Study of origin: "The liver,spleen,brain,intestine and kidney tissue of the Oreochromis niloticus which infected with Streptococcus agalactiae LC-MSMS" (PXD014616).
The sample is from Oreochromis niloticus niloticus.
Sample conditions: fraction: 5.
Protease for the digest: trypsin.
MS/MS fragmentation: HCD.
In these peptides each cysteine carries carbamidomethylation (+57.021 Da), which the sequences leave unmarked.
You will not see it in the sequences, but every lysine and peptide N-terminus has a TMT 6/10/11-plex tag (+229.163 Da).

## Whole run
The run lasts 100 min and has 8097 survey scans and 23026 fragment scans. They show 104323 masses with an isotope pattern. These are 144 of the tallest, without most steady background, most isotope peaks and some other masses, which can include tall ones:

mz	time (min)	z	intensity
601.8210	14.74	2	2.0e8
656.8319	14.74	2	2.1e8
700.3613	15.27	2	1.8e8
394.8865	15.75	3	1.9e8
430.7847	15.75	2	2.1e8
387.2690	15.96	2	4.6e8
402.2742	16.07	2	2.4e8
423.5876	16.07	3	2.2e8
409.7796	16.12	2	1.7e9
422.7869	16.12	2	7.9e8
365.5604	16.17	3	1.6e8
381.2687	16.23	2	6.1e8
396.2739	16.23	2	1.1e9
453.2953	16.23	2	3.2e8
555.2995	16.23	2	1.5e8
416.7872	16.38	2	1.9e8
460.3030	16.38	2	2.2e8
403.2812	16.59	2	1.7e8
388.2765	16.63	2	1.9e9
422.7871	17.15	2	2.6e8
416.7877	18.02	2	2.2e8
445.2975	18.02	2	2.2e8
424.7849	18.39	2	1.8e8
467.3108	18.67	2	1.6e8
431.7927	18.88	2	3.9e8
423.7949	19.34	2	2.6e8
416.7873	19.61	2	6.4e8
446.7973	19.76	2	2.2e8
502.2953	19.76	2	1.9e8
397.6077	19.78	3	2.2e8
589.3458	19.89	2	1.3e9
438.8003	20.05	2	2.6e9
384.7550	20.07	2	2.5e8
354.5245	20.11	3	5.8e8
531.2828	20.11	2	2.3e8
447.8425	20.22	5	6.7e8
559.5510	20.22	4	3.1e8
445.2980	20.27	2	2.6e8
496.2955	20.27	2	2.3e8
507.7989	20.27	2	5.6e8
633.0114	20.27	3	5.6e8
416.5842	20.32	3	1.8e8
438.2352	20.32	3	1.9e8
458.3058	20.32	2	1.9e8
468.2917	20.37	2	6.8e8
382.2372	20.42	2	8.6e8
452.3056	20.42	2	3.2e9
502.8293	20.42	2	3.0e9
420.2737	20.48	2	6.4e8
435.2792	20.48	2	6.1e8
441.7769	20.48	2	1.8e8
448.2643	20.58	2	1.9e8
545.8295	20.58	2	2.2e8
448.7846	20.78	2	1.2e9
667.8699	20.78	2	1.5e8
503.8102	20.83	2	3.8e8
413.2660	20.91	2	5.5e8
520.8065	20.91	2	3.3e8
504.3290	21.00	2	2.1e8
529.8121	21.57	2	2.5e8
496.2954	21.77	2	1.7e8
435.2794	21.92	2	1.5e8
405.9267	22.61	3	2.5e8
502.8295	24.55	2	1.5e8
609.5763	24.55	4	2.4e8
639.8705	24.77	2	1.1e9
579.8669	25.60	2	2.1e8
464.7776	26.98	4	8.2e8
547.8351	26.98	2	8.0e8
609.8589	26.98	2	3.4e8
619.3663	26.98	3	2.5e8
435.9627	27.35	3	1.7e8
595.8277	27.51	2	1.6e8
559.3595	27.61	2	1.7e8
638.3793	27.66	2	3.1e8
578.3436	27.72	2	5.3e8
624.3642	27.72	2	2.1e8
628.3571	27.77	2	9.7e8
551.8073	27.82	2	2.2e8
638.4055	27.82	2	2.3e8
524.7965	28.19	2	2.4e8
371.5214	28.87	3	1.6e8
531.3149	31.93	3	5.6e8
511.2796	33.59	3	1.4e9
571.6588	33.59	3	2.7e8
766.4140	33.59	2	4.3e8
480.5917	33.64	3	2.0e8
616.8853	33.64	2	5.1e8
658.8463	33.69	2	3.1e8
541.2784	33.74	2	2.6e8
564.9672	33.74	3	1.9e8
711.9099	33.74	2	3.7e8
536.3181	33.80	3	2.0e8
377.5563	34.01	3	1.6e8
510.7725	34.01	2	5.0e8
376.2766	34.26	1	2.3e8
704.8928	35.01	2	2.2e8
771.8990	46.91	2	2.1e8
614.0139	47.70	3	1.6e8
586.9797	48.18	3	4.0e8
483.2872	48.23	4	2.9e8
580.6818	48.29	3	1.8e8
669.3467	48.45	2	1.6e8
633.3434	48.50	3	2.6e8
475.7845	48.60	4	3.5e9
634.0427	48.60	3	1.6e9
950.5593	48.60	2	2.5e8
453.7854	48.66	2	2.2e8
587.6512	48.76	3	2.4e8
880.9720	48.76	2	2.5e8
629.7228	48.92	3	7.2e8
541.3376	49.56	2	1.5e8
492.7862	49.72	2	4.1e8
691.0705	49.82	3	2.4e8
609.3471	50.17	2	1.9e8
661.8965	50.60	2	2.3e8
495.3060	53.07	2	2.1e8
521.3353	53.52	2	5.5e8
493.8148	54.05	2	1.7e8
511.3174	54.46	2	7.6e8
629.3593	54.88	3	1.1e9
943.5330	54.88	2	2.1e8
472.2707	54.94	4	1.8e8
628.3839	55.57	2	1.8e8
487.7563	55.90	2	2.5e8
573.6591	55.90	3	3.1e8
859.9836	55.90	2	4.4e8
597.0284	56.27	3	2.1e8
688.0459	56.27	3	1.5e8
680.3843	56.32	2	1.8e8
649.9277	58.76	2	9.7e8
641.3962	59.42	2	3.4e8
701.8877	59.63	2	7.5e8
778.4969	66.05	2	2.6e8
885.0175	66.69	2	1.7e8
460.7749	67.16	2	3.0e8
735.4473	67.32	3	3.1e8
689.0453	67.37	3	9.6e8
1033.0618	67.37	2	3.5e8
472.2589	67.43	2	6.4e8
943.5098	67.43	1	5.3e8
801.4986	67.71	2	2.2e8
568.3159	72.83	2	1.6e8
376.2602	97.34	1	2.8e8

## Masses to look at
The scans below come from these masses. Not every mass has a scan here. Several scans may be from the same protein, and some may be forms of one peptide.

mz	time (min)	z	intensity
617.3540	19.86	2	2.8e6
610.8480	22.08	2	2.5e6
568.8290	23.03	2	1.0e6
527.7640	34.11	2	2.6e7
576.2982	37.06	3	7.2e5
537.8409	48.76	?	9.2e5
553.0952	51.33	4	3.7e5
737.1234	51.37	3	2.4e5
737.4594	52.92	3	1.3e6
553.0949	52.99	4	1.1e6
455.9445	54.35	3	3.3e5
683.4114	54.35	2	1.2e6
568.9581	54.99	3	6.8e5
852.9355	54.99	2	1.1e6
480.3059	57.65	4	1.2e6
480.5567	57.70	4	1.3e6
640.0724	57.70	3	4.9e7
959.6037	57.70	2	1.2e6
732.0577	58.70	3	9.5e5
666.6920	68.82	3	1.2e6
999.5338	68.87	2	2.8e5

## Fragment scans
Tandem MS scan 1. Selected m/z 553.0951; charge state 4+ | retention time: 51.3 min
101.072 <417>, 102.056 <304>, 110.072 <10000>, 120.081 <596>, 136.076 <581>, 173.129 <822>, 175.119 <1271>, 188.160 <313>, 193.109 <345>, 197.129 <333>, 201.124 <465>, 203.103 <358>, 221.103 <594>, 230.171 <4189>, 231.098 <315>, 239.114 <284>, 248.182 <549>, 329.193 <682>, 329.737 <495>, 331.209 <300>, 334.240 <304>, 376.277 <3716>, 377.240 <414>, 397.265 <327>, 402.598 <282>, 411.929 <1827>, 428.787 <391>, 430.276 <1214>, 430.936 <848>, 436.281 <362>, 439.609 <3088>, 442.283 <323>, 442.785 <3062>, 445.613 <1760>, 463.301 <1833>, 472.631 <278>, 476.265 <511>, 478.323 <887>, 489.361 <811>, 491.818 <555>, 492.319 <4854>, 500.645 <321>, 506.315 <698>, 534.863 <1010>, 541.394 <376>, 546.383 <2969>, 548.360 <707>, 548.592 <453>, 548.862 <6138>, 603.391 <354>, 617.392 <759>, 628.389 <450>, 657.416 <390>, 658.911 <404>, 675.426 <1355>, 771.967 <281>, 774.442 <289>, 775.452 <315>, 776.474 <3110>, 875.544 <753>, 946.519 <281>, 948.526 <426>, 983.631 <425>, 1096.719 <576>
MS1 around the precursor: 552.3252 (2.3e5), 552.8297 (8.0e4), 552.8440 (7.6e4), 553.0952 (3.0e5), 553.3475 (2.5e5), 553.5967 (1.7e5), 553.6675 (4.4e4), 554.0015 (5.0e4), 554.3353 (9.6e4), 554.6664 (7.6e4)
Assigned peaks: y1 (376.28); y2 (489.36); y3 (546.38); y4 (675.43); y5 (776.47); y6 (875.54); b2^2 (329.74); b4^2 (442.79); b5 (983.63); b5^2 (492.32); b6 (1096.72); b6^2 (548.86); b7^2 (617.39); b7^3 (411.93); b8^3 (445.61); y4-18 (657.42); b8-18^2 (658.91); parent-18^4 (548.59); TV-28 internal (173.13); TV internal (201.12); TE-28 internal (203.10); HT-18 internal (221.10); TE internal (231.10); HT internal (239.11); imm(E) (102.06); imm(H) (110.07); cleaved tag (230.17)
Peptide call: KAPEVIHTVTEGLK, 0.99

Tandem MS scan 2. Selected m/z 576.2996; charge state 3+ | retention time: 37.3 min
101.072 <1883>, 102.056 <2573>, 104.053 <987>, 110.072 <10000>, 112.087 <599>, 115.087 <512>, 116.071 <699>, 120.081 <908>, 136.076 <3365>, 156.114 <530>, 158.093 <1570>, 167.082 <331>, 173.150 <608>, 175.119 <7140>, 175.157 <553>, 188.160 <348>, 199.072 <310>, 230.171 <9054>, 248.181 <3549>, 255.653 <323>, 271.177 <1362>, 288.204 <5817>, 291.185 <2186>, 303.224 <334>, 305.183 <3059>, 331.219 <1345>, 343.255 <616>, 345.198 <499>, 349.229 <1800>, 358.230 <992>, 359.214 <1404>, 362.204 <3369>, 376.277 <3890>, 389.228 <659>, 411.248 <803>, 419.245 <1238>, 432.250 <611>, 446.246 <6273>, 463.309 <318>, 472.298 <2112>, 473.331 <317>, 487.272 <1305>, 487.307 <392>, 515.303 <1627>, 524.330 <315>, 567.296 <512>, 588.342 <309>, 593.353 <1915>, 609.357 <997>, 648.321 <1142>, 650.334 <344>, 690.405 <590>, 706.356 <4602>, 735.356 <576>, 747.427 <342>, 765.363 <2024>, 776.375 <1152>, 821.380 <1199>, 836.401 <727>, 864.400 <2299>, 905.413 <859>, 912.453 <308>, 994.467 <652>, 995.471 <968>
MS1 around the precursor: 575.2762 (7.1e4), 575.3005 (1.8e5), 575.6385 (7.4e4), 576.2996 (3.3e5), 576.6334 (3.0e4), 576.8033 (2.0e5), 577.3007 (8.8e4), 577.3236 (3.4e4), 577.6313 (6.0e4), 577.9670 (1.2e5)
Assigned peaks: y1 (175.12); y2 (288.20); y3 (419.25); y5 (648.32); y6 (776.38); y7 (905.41); b1 (359.21); b2 (472.30); b3 (609.36); b3^2 (305.18); b4^2 (362.20); y1-17 (158.09); y2-17 (271.18); a1 (331.22); imm(Q) (101.07); imm(E) (102.06); imm(M) (104.05); imm(H) (110.07); imm(R-17) (112.09); cleaved tag (230.17)
Peptide call: EIHNVEQNDMLR, 0.99

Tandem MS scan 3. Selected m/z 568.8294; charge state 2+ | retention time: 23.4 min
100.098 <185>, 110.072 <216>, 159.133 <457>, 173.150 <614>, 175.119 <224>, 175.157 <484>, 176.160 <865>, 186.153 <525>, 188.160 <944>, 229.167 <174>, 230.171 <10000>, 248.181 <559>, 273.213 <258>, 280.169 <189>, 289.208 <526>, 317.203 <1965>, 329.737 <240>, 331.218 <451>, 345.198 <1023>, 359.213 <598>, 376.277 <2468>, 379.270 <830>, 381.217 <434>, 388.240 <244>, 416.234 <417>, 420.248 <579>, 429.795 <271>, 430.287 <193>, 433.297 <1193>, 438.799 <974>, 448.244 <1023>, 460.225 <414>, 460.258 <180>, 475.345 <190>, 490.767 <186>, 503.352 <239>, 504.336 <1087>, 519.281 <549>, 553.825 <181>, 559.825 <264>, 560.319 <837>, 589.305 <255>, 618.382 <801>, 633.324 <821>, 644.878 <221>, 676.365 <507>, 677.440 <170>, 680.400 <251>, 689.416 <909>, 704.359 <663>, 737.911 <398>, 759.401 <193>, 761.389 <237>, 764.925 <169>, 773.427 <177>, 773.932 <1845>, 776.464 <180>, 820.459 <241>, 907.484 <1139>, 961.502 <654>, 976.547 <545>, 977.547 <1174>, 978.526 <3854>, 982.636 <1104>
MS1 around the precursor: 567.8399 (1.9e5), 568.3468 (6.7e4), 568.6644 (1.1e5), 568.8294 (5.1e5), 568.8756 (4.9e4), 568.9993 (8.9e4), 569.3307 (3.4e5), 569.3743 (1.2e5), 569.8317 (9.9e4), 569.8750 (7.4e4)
Assigned peaks: y1 (376.28); y2 (433.30); y3 (504.34); y4 (618.38); y5 (689.42); y6 (820.46); b1 (317.20); b2 (448.24); b3 (519.28); b4 (633.32); b5 (704.36); b6 (761.39); a1 (289.21); a2 (420.25); a5 (676.37); parent-18^2 (559.83); parent-17^2 (560.32); cleaved tag (230.17)
Peptide call: SMANAGK, 0.99

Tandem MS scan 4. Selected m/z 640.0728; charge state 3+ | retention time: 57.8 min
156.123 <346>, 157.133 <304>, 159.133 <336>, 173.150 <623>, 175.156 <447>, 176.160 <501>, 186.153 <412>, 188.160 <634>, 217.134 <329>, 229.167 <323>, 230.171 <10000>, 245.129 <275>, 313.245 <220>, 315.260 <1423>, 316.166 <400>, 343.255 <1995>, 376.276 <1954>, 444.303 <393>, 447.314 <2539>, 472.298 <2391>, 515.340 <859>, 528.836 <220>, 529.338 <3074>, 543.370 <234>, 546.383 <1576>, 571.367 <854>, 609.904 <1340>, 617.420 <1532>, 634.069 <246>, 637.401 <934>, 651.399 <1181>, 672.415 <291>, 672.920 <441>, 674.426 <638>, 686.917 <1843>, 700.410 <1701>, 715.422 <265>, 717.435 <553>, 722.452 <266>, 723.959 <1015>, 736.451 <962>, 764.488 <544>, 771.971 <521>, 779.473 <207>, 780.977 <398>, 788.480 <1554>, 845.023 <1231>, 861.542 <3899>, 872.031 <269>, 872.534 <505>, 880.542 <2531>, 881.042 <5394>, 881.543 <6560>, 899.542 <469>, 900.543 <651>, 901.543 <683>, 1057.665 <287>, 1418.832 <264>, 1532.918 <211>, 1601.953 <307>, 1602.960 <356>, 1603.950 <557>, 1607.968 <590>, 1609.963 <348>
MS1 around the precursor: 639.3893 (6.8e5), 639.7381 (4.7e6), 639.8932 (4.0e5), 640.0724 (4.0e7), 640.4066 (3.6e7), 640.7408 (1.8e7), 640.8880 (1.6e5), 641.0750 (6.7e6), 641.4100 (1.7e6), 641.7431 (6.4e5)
Assigned peaks: y1 (376.28); y2 (447.31); y3 (546.38); y4 (617.42); y5 (764.49); y6 (861.54); y7^2 (609.90); y8^2 (674.43); y9^2 (723.96); y10^2 (788.48); b1 (343.26); b2 (472.30); b3 (571.37); b4 (700.41); b5 (1057.67); b5^2 (529.34); b7^2 (651.40); b8^2 (686.92); b9^2 (736.45); b10^2 (771.97); y10-18^2 (779.47); a1 (315.26); a2 (444.30); a3 (543.37); a4 (672.42); parent-18^3 (634.07); PF-28 internal (217.13); PF internal (245.13); PFA internal (316.17); EVEK internal (715.42); cleaved tag (230.17)
Peptide call: IEVEKPFAVAK, 0.99

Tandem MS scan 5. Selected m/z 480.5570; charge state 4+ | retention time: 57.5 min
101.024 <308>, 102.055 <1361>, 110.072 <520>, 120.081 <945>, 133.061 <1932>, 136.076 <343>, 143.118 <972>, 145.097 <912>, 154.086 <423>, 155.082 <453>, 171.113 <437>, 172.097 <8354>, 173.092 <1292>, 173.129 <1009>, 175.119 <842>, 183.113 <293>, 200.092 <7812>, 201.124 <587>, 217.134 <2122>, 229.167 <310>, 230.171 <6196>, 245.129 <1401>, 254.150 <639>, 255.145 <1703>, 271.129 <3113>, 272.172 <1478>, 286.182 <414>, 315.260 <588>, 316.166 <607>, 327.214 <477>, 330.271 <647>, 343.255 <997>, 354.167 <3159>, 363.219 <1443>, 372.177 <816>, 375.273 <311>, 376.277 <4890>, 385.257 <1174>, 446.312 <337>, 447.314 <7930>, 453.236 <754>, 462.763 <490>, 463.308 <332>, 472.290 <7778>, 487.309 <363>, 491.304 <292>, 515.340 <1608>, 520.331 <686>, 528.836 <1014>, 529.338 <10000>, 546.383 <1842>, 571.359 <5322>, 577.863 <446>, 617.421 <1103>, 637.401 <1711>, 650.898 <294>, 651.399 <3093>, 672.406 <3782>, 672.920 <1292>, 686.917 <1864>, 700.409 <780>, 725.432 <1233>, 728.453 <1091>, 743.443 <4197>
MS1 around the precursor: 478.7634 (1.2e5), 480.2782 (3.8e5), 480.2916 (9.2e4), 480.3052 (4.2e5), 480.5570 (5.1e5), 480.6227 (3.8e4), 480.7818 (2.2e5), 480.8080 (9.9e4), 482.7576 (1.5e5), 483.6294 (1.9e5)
Assigned peaks: y1 (376.28); y2 (447.31); y3 (546.38); y4 (617.42); b1 (343.26); b4 (700.41); b5^2 (529.34); b6^2 (577.86); b7^2 (651.40); b8^2 (686.92); b5-18^2 (520.33); a1 (315.26); PFA internal (316.17); imm(E) (102.06); imm(F) (120.08); cleaved tag (230.17)
Peptide call: IEVEKPFAVAK at M+1, 0.99

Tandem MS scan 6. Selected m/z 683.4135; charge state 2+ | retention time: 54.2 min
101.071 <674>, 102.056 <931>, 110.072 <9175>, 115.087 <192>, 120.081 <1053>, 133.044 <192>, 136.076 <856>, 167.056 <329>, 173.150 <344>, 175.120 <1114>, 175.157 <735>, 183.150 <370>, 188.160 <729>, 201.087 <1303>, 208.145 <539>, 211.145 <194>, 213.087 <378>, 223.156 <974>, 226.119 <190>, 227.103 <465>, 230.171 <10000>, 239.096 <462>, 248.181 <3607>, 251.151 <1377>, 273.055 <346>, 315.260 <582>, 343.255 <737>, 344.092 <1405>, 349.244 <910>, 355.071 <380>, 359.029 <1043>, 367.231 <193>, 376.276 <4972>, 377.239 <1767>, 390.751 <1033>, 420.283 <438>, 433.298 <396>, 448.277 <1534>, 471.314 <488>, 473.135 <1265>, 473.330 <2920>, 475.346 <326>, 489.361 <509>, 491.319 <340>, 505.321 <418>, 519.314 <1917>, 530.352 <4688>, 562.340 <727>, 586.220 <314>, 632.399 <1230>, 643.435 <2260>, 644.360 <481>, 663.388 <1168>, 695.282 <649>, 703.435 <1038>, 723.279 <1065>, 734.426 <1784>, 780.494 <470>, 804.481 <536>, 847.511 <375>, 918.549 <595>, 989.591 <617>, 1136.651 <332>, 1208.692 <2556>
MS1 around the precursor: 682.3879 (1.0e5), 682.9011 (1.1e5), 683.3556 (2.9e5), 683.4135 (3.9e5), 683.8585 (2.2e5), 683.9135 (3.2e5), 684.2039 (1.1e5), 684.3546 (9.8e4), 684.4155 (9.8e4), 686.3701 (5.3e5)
Assigned peaks: y1 (376.28); y2 (505.32); y3 (562.34); y4 (663.39); y5 (734.43); y6 (847.51); y7 (918.55); y8 (989.59); b1 (377.24); b2 (448.28); b3 (519.31); b4 (632.40); b5 (703.44); b6 (804.48); a1 (349.24); a2 (420.28); a3 (491.32); imm(E) (102.06); imm(F) (120.08); cleaved tag (230.17)
Peptide call: FAALATGEK, 0.99

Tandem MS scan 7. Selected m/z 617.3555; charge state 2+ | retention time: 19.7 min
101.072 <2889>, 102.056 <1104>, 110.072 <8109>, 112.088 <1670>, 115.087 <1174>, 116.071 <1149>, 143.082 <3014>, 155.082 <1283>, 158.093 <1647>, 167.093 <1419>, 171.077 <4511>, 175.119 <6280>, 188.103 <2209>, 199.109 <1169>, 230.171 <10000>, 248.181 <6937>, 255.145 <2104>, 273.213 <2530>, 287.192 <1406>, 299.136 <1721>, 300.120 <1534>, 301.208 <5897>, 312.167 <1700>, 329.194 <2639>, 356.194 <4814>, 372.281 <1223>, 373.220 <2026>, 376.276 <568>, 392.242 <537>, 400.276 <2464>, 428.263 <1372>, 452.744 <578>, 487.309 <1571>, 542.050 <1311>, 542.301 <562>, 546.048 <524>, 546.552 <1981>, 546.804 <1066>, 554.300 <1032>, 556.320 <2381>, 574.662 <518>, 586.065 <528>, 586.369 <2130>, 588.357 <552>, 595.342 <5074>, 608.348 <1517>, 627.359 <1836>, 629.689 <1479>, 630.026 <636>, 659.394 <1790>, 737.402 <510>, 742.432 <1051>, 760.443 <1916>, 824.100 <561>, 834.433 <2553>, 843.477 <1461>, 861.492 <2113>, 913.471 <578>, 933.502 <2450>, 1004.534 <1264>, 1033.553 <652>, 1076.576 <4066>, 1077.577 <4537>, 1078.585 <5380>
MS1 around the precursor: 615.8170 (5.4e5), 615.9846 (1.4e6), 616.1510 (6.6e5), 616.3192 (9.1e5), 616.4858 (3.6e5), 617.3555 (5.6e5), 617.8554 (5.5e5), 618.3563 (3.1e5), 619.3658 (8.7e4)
Assigned peaks: y1 (175.12); y3 (373.22); y8 (834.43); y9 (933.50); b1 (301.21); b2 (400.28); b3 (487.31); b4 (588.36); b5 (659.39); b6 (760.44); b7 (861.49); y1-17 (158.09); y3-17 (356.19); b6-18 (742.43); b7-18 (843.48); a1 (273.21); a2 (372.28); parent-18^2 (608.35); imm(R-17) (112.09); cleaved tag (230.17)
Peptide call: AVSTATTPTR, 0.99

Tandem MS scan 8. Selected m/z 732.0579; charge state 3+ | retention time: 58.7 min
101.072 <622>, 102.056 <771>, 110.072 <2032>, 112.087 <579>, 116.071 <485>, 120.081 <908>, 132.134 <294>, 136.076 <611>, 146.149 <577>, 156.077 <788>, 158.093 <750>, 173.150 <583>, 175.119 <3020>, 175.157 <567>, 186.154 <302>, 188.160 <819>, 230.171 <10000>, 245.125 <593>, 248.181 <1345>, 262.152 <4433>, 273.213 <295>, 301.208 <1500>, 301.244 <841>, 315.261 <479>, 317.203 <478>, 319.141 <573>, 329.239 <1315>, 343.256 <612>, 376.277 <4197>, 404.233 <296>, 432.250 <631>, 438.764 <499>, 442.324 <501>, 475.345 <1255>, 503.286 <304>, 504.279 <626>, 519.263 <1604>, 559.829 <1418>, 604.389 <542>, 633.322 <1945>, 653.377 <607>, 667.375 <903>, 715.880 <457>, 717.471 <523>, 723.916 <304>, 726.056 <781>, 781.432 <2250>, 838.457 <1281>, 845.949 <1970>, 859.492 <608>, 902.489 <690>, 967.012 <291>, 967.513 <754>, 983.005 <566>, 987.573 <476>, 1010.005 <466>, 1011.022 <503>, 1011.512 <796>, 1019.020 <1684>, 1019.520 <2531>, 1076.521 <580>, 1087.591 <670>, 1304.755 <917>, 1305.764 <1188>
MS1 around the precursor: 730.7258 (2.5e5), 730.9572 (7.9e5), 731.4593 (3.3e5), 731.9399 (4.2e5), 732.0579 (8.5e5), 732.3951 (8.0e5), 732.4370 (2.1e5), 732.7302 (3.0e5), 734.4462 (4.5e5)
Assigned peaks: y1 (175.12); y2 (262.15); y4 (504.28); y5 (633.32); y9 (1076.52); y12^2 (838.46); b1 (317.20); b2 (404.23); b3 (519.26); b4^2 (438.76); b6^2 (559.83); b8^2 (667.38); b9^2 (723.92); b10^2 (781.43); b11^2 (845.95); b12^2 (902.49); b13^2 (967.01); y1-17 (158.09); y2-17 (245.13); b4-17 (859.49); parent-18^3 (726.06); imm(Q) (101.07); imm(E) (102.06); imm(R-17) (112.09); cleaved tag (230.17)
Peptide call: SSDKLESQLDELESR, 0.99

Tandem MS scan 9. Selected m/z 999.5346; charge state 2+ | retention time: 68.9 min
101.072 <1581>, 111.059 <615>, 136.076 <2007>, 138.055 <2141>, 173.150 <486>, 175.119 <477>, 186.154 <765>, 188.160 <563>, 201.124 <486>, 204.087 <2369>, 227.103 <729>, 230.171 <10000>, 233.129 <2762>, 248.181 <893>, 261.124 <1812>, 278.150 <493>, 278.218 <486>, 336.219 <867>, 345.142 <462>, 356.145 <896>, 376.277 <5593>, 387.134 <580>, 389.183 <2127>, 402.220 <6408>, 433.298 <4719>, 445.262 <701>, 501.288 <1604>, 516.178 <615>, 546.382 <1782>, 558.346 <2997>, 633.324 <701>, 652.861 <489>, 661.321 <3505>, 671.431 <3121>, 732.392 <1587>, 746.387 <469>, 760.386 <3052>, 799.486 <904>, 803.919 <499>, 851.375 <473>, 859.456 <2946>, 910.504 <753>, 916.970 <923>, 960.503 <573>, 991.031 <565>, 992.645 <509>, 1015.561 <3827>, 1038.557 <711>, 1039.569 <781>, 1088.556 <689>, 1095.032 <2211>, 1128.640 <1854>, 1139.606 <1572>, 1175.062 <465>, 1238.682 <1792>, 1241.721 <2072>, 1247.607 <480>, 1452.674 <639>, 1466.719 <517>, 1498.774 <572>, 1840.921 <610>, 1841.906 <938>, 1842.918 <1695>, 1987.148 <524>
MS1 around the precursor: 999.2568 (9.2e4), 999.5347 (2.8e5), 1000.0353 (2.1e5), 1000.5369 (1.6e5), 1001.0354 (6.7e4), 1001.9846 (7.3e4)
Assigned peaks: y1 (376.28); y2 (433.30); y3 (546.38); y6 (910.50); y8 (1038.56); y9 (1139.61); y10 (1238.68); b2 (402.22); b3 (501.29); b4 (661.32); b5 (760.39); b6 (859.46); b7 (960.50); b9 (1088.56); b12 (1452.67); a4 (633.32); a5 (732.39); parent-17^2 (991.03); cleaved tag (230.17); y8 13C (1039.57)
Peptide call: GDVCVVTGACGFLGK, 0.99

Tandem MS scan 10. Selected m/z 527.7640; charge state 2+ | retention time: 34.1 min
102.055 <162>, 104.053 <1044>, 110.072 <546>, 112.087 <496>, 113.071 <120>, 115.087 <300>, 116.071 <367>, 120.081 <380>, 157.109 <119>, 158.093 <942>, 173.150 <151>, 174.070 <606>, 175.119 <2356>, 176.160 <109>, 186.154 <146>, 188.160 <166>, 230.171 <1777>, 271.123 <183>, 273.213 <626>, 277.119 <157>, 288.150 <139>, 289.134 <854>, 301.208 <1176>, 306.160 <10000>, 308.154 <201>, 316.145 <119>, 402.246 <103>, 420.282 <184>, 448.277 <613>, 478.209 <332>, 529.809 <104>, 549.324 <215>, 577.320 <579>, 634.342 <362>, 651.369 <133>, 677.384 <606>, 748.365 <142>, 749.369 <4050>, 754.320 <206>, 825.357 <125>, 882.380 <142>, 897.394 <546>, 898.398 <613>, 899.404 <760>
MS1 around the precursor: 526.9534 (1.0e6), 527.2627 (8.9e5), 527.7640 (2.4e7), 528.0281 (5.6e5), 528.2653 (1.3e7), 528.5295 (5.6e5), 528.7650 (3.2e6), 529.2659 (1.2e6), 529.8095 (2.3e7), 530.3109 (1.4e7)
Assigned peaks: y1 (175.12); y2 (306.16); y4 (478.21); y6 (754.32); b1 (301.21); b2 (448.28); b3 (577.32); b4 (634.34); b5 (749.37); y1-18 (157.11); y1-17 (158.09); y2-18 (288.15); y2-17 (289.13); a1 (273.21); a2 (420.28); a3 (549.32); FE internal (277.12); imm(E) (102.06); imm(M) (104.05); imm(R-17) (112.09); imm(F) (120.08); cleaved tag (230.17)
Peptide call: AFEGDMR, 0.99

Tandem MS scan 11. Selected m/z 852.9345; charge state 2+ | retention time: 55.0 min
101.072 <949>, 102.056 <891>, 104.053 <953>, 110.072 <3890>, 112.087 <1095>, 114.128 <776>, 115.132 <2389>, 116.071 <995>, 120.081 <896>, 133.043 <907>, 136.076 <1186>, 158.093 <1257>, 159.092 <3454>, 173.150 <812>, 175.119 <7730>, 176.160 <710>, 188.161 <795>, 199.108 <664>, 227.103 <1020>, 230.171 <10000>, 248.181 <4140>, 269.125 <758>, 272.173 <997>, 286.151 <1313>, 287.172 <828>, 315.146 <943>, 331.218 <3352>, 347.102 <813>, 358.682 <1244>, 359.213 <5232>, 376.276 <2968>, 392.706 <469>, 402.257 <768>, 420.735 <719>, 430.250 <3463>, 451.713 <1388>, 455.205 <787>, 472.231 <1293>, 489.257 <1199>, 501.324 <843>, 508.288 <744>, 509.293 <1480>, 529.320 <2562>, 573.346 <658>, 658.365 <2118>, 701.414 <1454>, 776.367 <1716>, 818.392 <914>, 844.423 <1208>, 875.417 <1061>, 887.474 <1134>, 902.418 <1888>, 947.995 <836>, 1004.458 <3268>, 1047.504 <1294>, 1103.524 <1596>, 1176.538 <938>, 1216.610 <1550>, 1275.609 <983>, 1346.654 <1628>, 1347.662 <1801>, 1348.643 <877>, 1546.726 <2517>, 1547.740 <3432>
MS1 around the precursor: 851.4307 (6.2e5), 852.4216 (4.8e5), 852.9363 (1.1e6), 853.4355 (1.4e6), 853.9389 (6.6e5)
Assigned peaks: y1 (175.12); y3 (489.26); y5 (701.41); y7 (887.47); y8 (1047.50); y9 (1176.54); y10 (1275.61); y11 (1346.65); b1 (359.21); b2 (430.25); b3 (529.32); b4 (658.37); b5 (818.39); b6 (875.42); b7 (1004.46); b8 (1103.52); b9 (1216.61); y1-17 (158.09); y2-17 (286.15); y3-17 (472.23); a1 (331.22); a2 (402.26); a3 (501.32); parent-17^2 (844.42); WQ internal (315.15); ECG internal (347.10); imm(Q) (101.07); imm(E) (102.06); imm(R-17) (112.09); imm(C(cam)) (133.04); imm(W) (159.09); cleaved tag (230.17); y11 13C (1347.66)
Peptide call: EAVECGEVIWQR, 0.99

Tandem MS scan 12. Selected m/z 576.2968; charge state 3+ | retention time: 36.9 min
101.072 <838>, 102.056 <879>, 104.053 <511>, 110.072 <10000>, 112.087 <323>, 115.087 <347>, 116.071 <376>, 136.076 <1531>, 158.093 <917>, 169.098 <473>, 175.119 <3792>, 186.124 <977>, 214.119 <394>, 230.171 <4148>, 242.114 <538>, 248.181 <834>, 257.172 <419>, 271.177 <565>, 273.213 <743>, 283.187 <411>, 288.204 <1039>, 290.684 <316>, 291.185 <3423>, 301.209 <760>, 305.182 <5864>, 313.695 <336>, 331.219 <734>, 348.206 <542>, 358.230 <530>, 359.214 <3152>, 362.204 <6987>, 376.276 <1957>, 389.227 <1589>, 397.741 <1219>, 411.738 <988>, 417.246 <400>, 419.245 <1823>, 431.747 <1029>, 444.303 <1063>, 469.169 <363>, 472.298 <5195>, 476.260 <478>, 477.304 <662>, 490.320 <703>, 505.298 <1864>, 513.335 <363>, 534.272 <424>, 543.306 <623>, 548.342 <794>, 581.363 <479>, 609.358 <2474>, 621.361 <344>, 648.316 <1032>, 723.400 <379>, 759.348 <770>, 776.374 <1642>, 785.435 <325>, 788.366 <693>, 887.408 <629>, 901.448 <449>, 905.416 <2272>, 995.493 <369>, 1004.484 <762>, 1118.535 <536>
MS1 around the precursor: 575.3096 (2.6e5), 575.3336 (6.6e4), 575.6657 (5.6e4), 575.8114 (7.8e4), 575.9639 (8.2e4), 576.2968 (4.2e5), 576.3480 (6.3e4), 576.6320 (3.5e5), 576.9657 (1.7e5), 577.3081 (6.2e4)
Same precursor as scan 2 and at about the same time. Shared peaks include scan 2's b3^2, b4^2, y1, y2, y3, y5, y6 and y7.
Assigned peaks: y1 (175.12); y2 (288.20); y3 (419.25); y4 (534.27); y5 (648.32); y6 (776.37); y7 (905.42); y8 (1004.48); y9 (1118.54); b1 (359.21); b2 (472.30); b3 (609.36); b3^2 (305.18); b4 (723.40); b4^2 (362.20); b5^2 (411.74); b6^2 (476.26); y1-17 (158.09); y2-17 (271.18); y6-17 (759.35); y7-18 (887.41); a1 (331.22); a2 (444.30); a3 (581.36); NV-28 internal (186.12); NV internal (214.12); imm(Q) (101.07); imm(E) (102.06); imm(M) (104.05); imm(H) (110.07); imm(R-17) (112.09); cleaved tag (230.17)
Peptide call: EIHNVEQNDMLR, 0.99

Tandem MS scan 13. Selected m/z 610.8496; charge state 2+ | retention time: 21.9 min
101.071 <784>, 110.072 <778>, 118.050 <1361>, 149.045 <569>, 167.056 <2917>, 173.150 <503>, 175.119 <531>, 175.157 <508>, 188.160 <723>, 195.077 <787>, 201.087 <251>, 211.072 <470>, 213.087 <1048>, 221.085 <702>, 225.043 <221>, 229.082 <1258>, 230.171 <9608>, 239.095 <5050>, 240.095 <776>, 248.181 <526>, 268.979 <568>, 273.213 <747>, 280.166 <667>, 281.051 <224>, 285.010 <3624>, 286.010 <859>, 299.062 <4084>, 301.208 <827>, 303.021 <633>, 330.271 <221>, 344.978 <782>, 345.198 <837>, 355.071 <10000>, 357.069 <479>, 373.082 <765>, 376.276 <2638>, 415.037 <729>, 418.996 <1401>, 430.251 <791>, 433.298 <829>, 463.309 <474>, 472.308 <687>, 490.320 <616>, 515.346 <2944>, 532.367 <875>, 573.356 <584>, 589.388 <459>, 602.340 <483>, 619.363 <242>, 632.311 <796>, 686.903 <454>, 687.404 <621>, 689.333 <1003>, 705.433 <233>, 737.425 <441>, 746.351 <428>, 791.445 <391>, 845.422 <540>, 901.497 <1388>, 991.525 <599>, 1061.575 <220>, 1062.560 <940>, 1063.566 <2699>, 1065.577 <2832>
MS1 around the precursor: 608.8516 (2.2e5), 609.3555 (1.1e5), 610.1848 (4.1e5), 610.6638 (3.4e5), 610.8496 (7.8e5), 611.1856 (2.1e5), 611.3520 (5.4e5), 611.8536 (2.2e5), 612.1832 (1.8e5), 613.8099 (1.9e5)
Assigned peaks: y1 (376.28); y3 (589.39); b1 (345.20); b4 (632.31); b5 (746.35); b6 (845.42); parent-17^2 (602.34); cleaved tag (230.17)
Peptide call: DSAENVK, 0.50; AEGSDVGK, 0.10; something else, 0.40

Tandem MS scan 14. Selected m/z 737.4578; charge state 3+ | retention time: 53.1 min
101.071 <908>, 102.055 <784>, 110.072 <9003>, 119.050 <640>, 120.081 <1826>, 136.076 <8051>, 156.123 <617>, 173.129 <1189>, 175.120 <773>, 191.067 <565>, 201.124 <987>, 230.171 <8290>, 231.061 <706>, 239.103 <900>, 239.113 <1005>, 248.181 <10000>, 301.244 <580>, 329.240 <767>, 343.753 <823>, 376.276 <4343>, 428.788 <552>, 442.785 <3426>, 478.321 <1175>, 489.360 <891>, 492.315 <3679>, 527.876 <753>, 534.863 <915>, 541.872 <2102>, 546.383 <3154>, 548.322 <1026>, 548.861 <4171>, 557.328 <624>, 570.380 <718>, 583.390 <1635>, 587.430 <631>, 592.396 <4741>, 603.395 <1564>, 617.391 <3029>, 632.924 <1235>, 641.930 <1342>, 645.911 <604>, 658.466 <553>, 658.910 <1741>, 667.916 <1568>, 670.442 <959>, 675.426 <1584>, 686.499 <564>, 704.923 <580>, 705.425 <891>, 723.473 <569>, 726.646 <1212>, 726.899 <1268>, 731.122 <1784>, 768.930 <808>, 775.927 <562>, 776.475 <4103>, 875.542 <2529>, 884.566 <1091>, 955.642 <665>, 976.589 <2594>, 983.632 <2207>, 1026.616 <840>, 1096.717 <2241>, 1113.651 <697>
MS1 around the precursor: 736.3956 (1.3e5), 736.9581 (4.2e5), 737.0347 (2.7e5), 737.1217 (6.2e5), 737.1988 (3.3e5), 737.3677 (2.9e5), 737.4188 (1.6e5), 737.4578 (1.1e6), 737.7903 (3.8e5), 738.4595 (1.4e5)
Assigned peaks: y1 (376.28); y2 (489.36); y3 (546.38); y4 (675.43); y5 (776.48); y6 (875.54); y7 (976.59); y8 (1113.65); y8^2 (557.33); b1 (587.43); b2 (658.47); b4 (884.57); b4^2 (442.79); b5 (983.63); b5^2 (492.32); b6 (1096.72); b6^2 (548.86); b7^2 (617.39); b8^2 (667.92); y8-18^2 (548.32); b8-18^2 (658.91); a5 (955.64); parent-18^3 (731.12); TV-28 internal (173.13); TV internal (201.12); HT internal (239.11); imm(E) (102.06); imm(H) (110.07); cleaved tag (230.17)
Peptide call: KAPEVIHTVTEGLK at M+1, 0.99

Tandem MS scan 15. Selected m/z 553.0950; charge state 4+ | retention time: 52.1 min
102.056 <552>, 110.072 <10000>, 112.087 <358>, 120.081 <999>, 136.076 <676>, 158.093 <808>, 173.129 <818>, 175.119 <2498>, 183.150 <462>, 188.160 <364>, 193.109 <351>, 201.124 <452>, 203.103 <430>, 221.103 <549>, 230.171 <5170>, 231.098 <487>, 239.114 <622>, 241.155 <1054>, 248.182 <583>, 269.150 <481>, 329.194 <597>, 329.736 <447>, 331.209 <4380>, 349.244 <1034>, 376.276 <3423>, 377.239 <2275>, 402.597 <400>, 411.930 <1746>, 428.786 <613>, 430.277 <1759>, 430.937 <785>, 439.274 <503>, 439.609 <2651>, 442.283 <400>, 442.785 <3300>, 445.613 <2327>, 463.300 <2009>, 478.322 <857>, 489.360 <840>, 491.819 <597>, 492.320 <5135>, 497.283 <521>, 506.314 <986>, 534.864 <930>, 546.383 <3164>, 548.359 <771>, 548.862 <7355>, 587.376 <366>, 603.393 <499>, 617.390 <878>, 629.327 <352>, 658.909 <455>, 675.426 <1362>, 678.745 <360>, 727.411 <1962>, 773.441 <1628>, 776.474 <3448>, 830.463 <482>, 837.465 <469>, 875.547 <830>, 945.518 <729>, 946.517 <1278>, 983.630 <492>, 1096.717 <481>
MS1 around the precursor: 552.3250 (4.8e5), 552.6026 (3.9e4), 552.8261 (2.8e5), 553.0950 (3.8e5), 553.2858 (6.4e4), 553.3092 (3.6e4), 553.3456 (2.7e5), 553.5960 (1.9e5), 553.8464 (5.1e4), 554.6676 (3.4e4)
The same precursor as scan 1. The peaks in common include scan 1's b7^3, b8^3, y1, y2, y3, y4, y5 and y6.
Assigned peaks: y1 (376.28); y2 (489.36); y3 (546.38); y4 (675.43); y5 (776.47); y6 (875.55); b2^2 (329.74); b4^2 (442.79); b5 (983.63); b5^2 (492.32); b6 (1096.72); b6^2 (548.86); b7^2 (617.39); b7^3 (411.93); b8^3 (445.61); b8-18^2 (658.91); TV-28 internal (173.13); TV internal (201.12); TE-28 internal (203.10); HT-18 internal (221.10); TE internal (231.10); HT internal (239.11); imm(E) (102.06); imm(H) (110.07); cleaved tag (230.17)
Peptide call: KAPEVIHTVTEGLK, 0.99

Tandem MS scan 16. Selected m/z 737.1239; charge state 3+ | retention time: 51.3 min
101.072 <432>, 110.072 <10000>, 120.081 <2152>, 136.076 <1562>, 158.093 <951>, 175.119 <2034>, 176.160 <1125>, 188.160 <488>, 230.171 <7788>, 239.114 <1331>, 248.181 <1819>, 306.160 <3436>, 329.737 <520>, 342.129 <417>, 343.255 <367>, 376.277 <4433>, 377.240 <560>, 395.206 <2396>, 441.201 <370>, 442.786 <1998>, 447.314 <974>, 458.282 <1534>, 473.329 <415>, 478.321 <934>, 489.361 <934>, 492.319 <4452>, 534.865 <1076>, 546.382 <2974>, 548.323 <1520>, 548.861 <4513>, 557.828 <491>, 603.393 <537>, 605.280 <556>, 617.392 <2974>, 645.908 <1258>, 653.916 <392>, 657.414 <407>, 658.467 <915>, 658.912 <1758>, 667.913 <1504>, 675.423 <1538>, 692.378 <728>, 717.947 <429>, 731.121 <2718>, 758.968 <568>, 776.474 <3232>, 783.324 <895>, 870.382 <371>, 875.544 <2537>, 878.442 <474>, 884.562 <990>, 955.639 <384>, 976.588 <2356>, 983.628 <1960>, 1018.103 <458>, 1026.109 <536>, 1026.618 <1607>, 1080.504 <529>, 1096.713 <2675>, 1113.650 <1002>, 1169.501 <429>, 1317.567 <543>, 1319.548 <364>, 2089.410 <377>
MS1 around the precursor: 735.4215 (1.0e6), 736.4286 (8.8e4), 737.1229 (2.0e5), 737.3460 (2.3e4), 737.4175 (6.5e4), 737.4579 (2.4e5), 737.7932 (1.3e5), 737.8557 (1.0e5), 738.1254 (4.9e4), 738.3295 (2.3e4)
Same neutral mass as scan 15, at another charge. The peaks in common include scan 15's b6^2, b7^2, y1, y2, y3, y4, y5 and y6.
Assigned peaks: y1 (376.28); y2 (489.36); y3 (546.38); y4 (675.42); y5 (776.47); y6 (875.54); y7 (976.59); y8 (1113.65); b2 (658.47); b2^2 (329.74); b4 (884.56); b4^2 (442.79); b5 (983.63); b5^2 (492.32); b6 (1096.71); b6^2 (548.86); b7^2 (617.39); b8^2 (667.91); y4-18 (657.41); y8-18^2 (548.32); b8-18^2 (658.91); b10-18^2 (758.97); a5 (955.64); parent-18^3 (731.12); HT internal (239.11); imm(H) (110.07); cleaved tag (230.17)
Peptide call: KAPEVIHTVTEGLK, 0.99

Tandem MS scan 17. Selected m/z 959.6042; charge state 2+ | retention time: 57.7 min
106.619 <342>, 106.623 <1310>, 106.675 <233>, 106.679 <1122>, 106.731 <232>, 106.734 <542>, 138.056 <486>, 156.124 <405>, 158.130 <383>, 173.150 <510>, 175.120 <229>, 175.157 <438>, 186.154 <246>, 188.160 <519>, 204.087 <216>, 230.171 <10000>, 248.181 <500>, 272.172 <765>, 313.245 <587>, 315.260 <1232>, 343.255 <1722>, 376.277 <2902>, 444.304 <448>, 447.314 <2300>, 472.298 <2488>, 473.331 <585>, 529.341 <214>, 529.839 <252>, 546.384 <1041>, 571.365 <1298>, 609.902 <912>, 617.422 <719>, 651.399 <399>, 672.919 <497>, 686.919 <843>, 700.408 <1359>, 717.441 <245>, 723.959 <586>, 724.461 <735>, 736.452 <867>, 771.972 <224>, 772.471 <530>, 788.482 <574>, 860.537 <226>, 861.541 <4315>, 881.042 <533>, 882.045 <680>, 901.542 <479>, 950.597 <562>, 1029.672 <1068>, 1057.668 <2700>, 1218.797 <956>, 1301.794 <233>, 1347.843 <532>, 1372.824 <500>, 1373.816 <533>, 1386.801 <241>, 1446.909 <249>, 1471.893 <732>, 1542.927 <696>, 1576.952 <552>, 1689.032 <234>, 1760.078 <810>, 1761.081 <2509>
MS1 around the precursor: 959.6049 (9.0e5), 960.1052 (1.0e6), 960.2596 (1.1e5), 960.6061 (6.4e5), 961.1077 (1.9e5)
The same neutral mass as scan 4, in a different charge state and at about the same time. The peaks in common include that scan's y1, y2, y3, y4, y6, y7^2, y9^2 and y10^2.
Assigned peaks: y1 (376.28); y2 (447.31); y3 (546.38); y4 (617.42); y6 (861.54); y7 (1218.80); y7^2 (609.90); y8 (1347.84); y9 (1446.91); y9^2 (723.96); y10^2 (788.48); b1 (343.26); b2 (472.30); b3 (571.37); b4 (700.41); b5 (1057.67); b5^2 (529.34); b7 (1301.79); b7^2 (651.40); b8 (1372.82); b8^2 (686.92); b9 (1471.89); b9^2 (736.45); b10 (1542.93); b10^2 (771.97); a1 (315.26); a2 (444.30); a5 (1029.67); parent-18^2 (950.60); cleaved tag (230.17); b5^2 13C (529.84); y9^2 13C (724.46); b8 13C (1373.82)
Peptide call: IEVEKPFAVAK, 0.99

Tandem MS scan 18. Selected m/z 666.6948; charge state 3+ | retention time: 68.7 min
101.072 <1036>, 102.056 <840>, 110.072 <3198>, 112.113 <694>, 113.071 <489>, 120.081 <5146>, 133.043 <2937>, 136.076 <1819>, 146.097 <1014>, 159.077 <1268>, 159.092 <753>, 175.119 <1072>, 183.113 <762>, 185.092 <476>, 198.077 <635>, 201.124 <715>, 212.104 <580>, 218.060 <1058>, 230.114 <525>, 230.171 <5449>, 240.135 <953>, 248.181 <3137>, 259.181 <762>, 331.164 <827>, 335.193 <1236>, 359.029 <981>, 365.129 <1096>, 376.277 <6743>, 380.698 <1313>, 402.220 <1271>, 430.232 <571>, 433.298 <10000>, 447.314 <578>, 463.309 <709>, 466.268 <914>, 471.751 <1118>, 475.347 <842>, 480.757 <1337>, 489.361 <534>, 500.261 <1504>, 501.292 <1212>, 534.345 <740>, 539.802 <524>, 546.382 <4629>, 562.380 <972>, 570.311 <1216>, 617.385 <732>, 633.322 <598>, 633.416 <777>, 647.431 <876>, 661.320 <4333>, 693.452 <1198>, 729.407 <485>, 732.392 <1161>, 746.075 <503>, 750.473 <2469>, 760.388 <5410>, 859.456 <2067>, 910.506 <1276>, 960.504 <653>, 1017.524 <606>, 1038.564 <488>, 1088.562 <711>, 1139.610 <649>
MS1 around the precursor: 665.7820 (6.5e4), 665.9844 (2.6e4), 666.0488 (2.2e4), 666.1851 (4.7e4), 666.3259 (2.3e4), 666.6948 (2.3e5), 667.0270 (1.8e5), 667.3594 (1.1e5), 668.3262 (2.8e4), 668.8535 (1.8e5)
The same neutral mass as scan 9, in a different charge state and at about the same time. Shared peaks include that scan's b7, b9, y1, y2, y3, y6, y8 and y9.
Assigned peaks: y1 (376.28); y2 (433.30); y3 (546.38); y4 (693.45); y5 (750.47); y6 (910.51); y8 (1038.56); y9 (1139.61); y9^2 (570.31); b2 (402.22); b3 (501.29); b4 (661.32); b5 (760.39); b6 (859.46); b7 (960.50); b8 (1017.52); b9 (1088.56); a4 (633.32); a5 (732.39); TG internal (159.08); VT-18 internal (183.11); VT internal (201.12); TGA-18 internal (212.10); CG internal (218.06); TGA internal (230.11); CGF internal (365.13); imm(F) (120.08); imm(C(cam)) (133.04); cleaved tag (230.17)
Peptide call: GDVCVVTGACGFLGK, 0.90

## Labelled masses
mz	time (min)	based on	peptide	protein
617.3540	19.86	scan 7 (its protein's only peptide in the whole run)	AVSTATTPTR	WDR91 (rests on one peptide)
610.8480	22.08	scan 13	DSAENVK (uncertain)	srfbp1, if the peptide is right
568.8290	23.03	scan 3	SMANAGK	PPIB
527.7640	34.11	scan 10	AFEGDMR	hsd3b1
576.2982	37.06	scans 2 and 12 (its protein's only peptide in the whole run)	EIHNVEQNDMLR	SLC9A7 (rests on one peptide)
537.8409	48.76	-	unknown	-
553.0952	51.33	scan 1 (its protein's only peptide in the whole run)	KAPEVIHTVTEGLK	EHD2 (rests on one peptide)
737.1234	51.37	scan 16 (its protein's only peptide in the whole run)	KAPEVIHTVTEGLK	EHD2 (rests on one peptide)
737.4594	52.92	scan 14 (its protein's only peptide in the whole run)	KAPEVIHTVTEGLK at M+1	EHD2 (rests on one peptide)
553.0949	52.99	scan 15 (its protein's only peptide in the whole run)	KAPEVIHTVTEGLK	EHD2 (rests on one peptide)
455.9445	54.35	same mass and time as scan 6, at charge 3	FAALATGEK	PPIB
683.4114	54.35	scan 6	FAALATGEK	PPIB
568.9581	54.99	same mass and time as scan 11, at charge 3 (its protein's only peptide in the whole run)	EAVECGEVIWQR	LANCL2 (rests on one peptide)
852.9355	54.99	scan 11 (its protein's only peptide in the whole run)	EAVECGEVIWQR	LANCL2 (rests on one peptide)
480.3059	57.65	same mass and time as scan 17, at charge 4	IEVEKPFAVAK	PPIB
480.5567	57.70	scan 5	IEVEKPFAVAK at M+1	PPIB
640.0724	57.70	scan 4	IEVEKPFAVAK	PPIB
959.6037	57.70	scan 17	IEVEKPFAVAK	PPIB
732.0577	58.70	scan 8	SSDKLESQLDELESR	srfbp1
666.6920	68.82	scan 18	GDVCVVTGACGFLGK	hsd3b1
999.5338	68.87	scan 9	GDVCVVTGACGFLGK	hsd3b1

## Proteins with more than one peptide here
- Scans 3, 4, 5, 6 and 17: 3 peptides of Peptidyl-prolyl cis-trans isomerase (PPIB, A0A669CTB8). These scans cover residues 76-84, 139-145 and 205-215 of its 216 residues.
- Scans 9, 10 and 18: 2 peptides of 3beta-hydroxysteroid dehydrogenase type I (hsd3b1, B9UN12). These scans cover residues 5-19 and 60-66 of its 374 residues.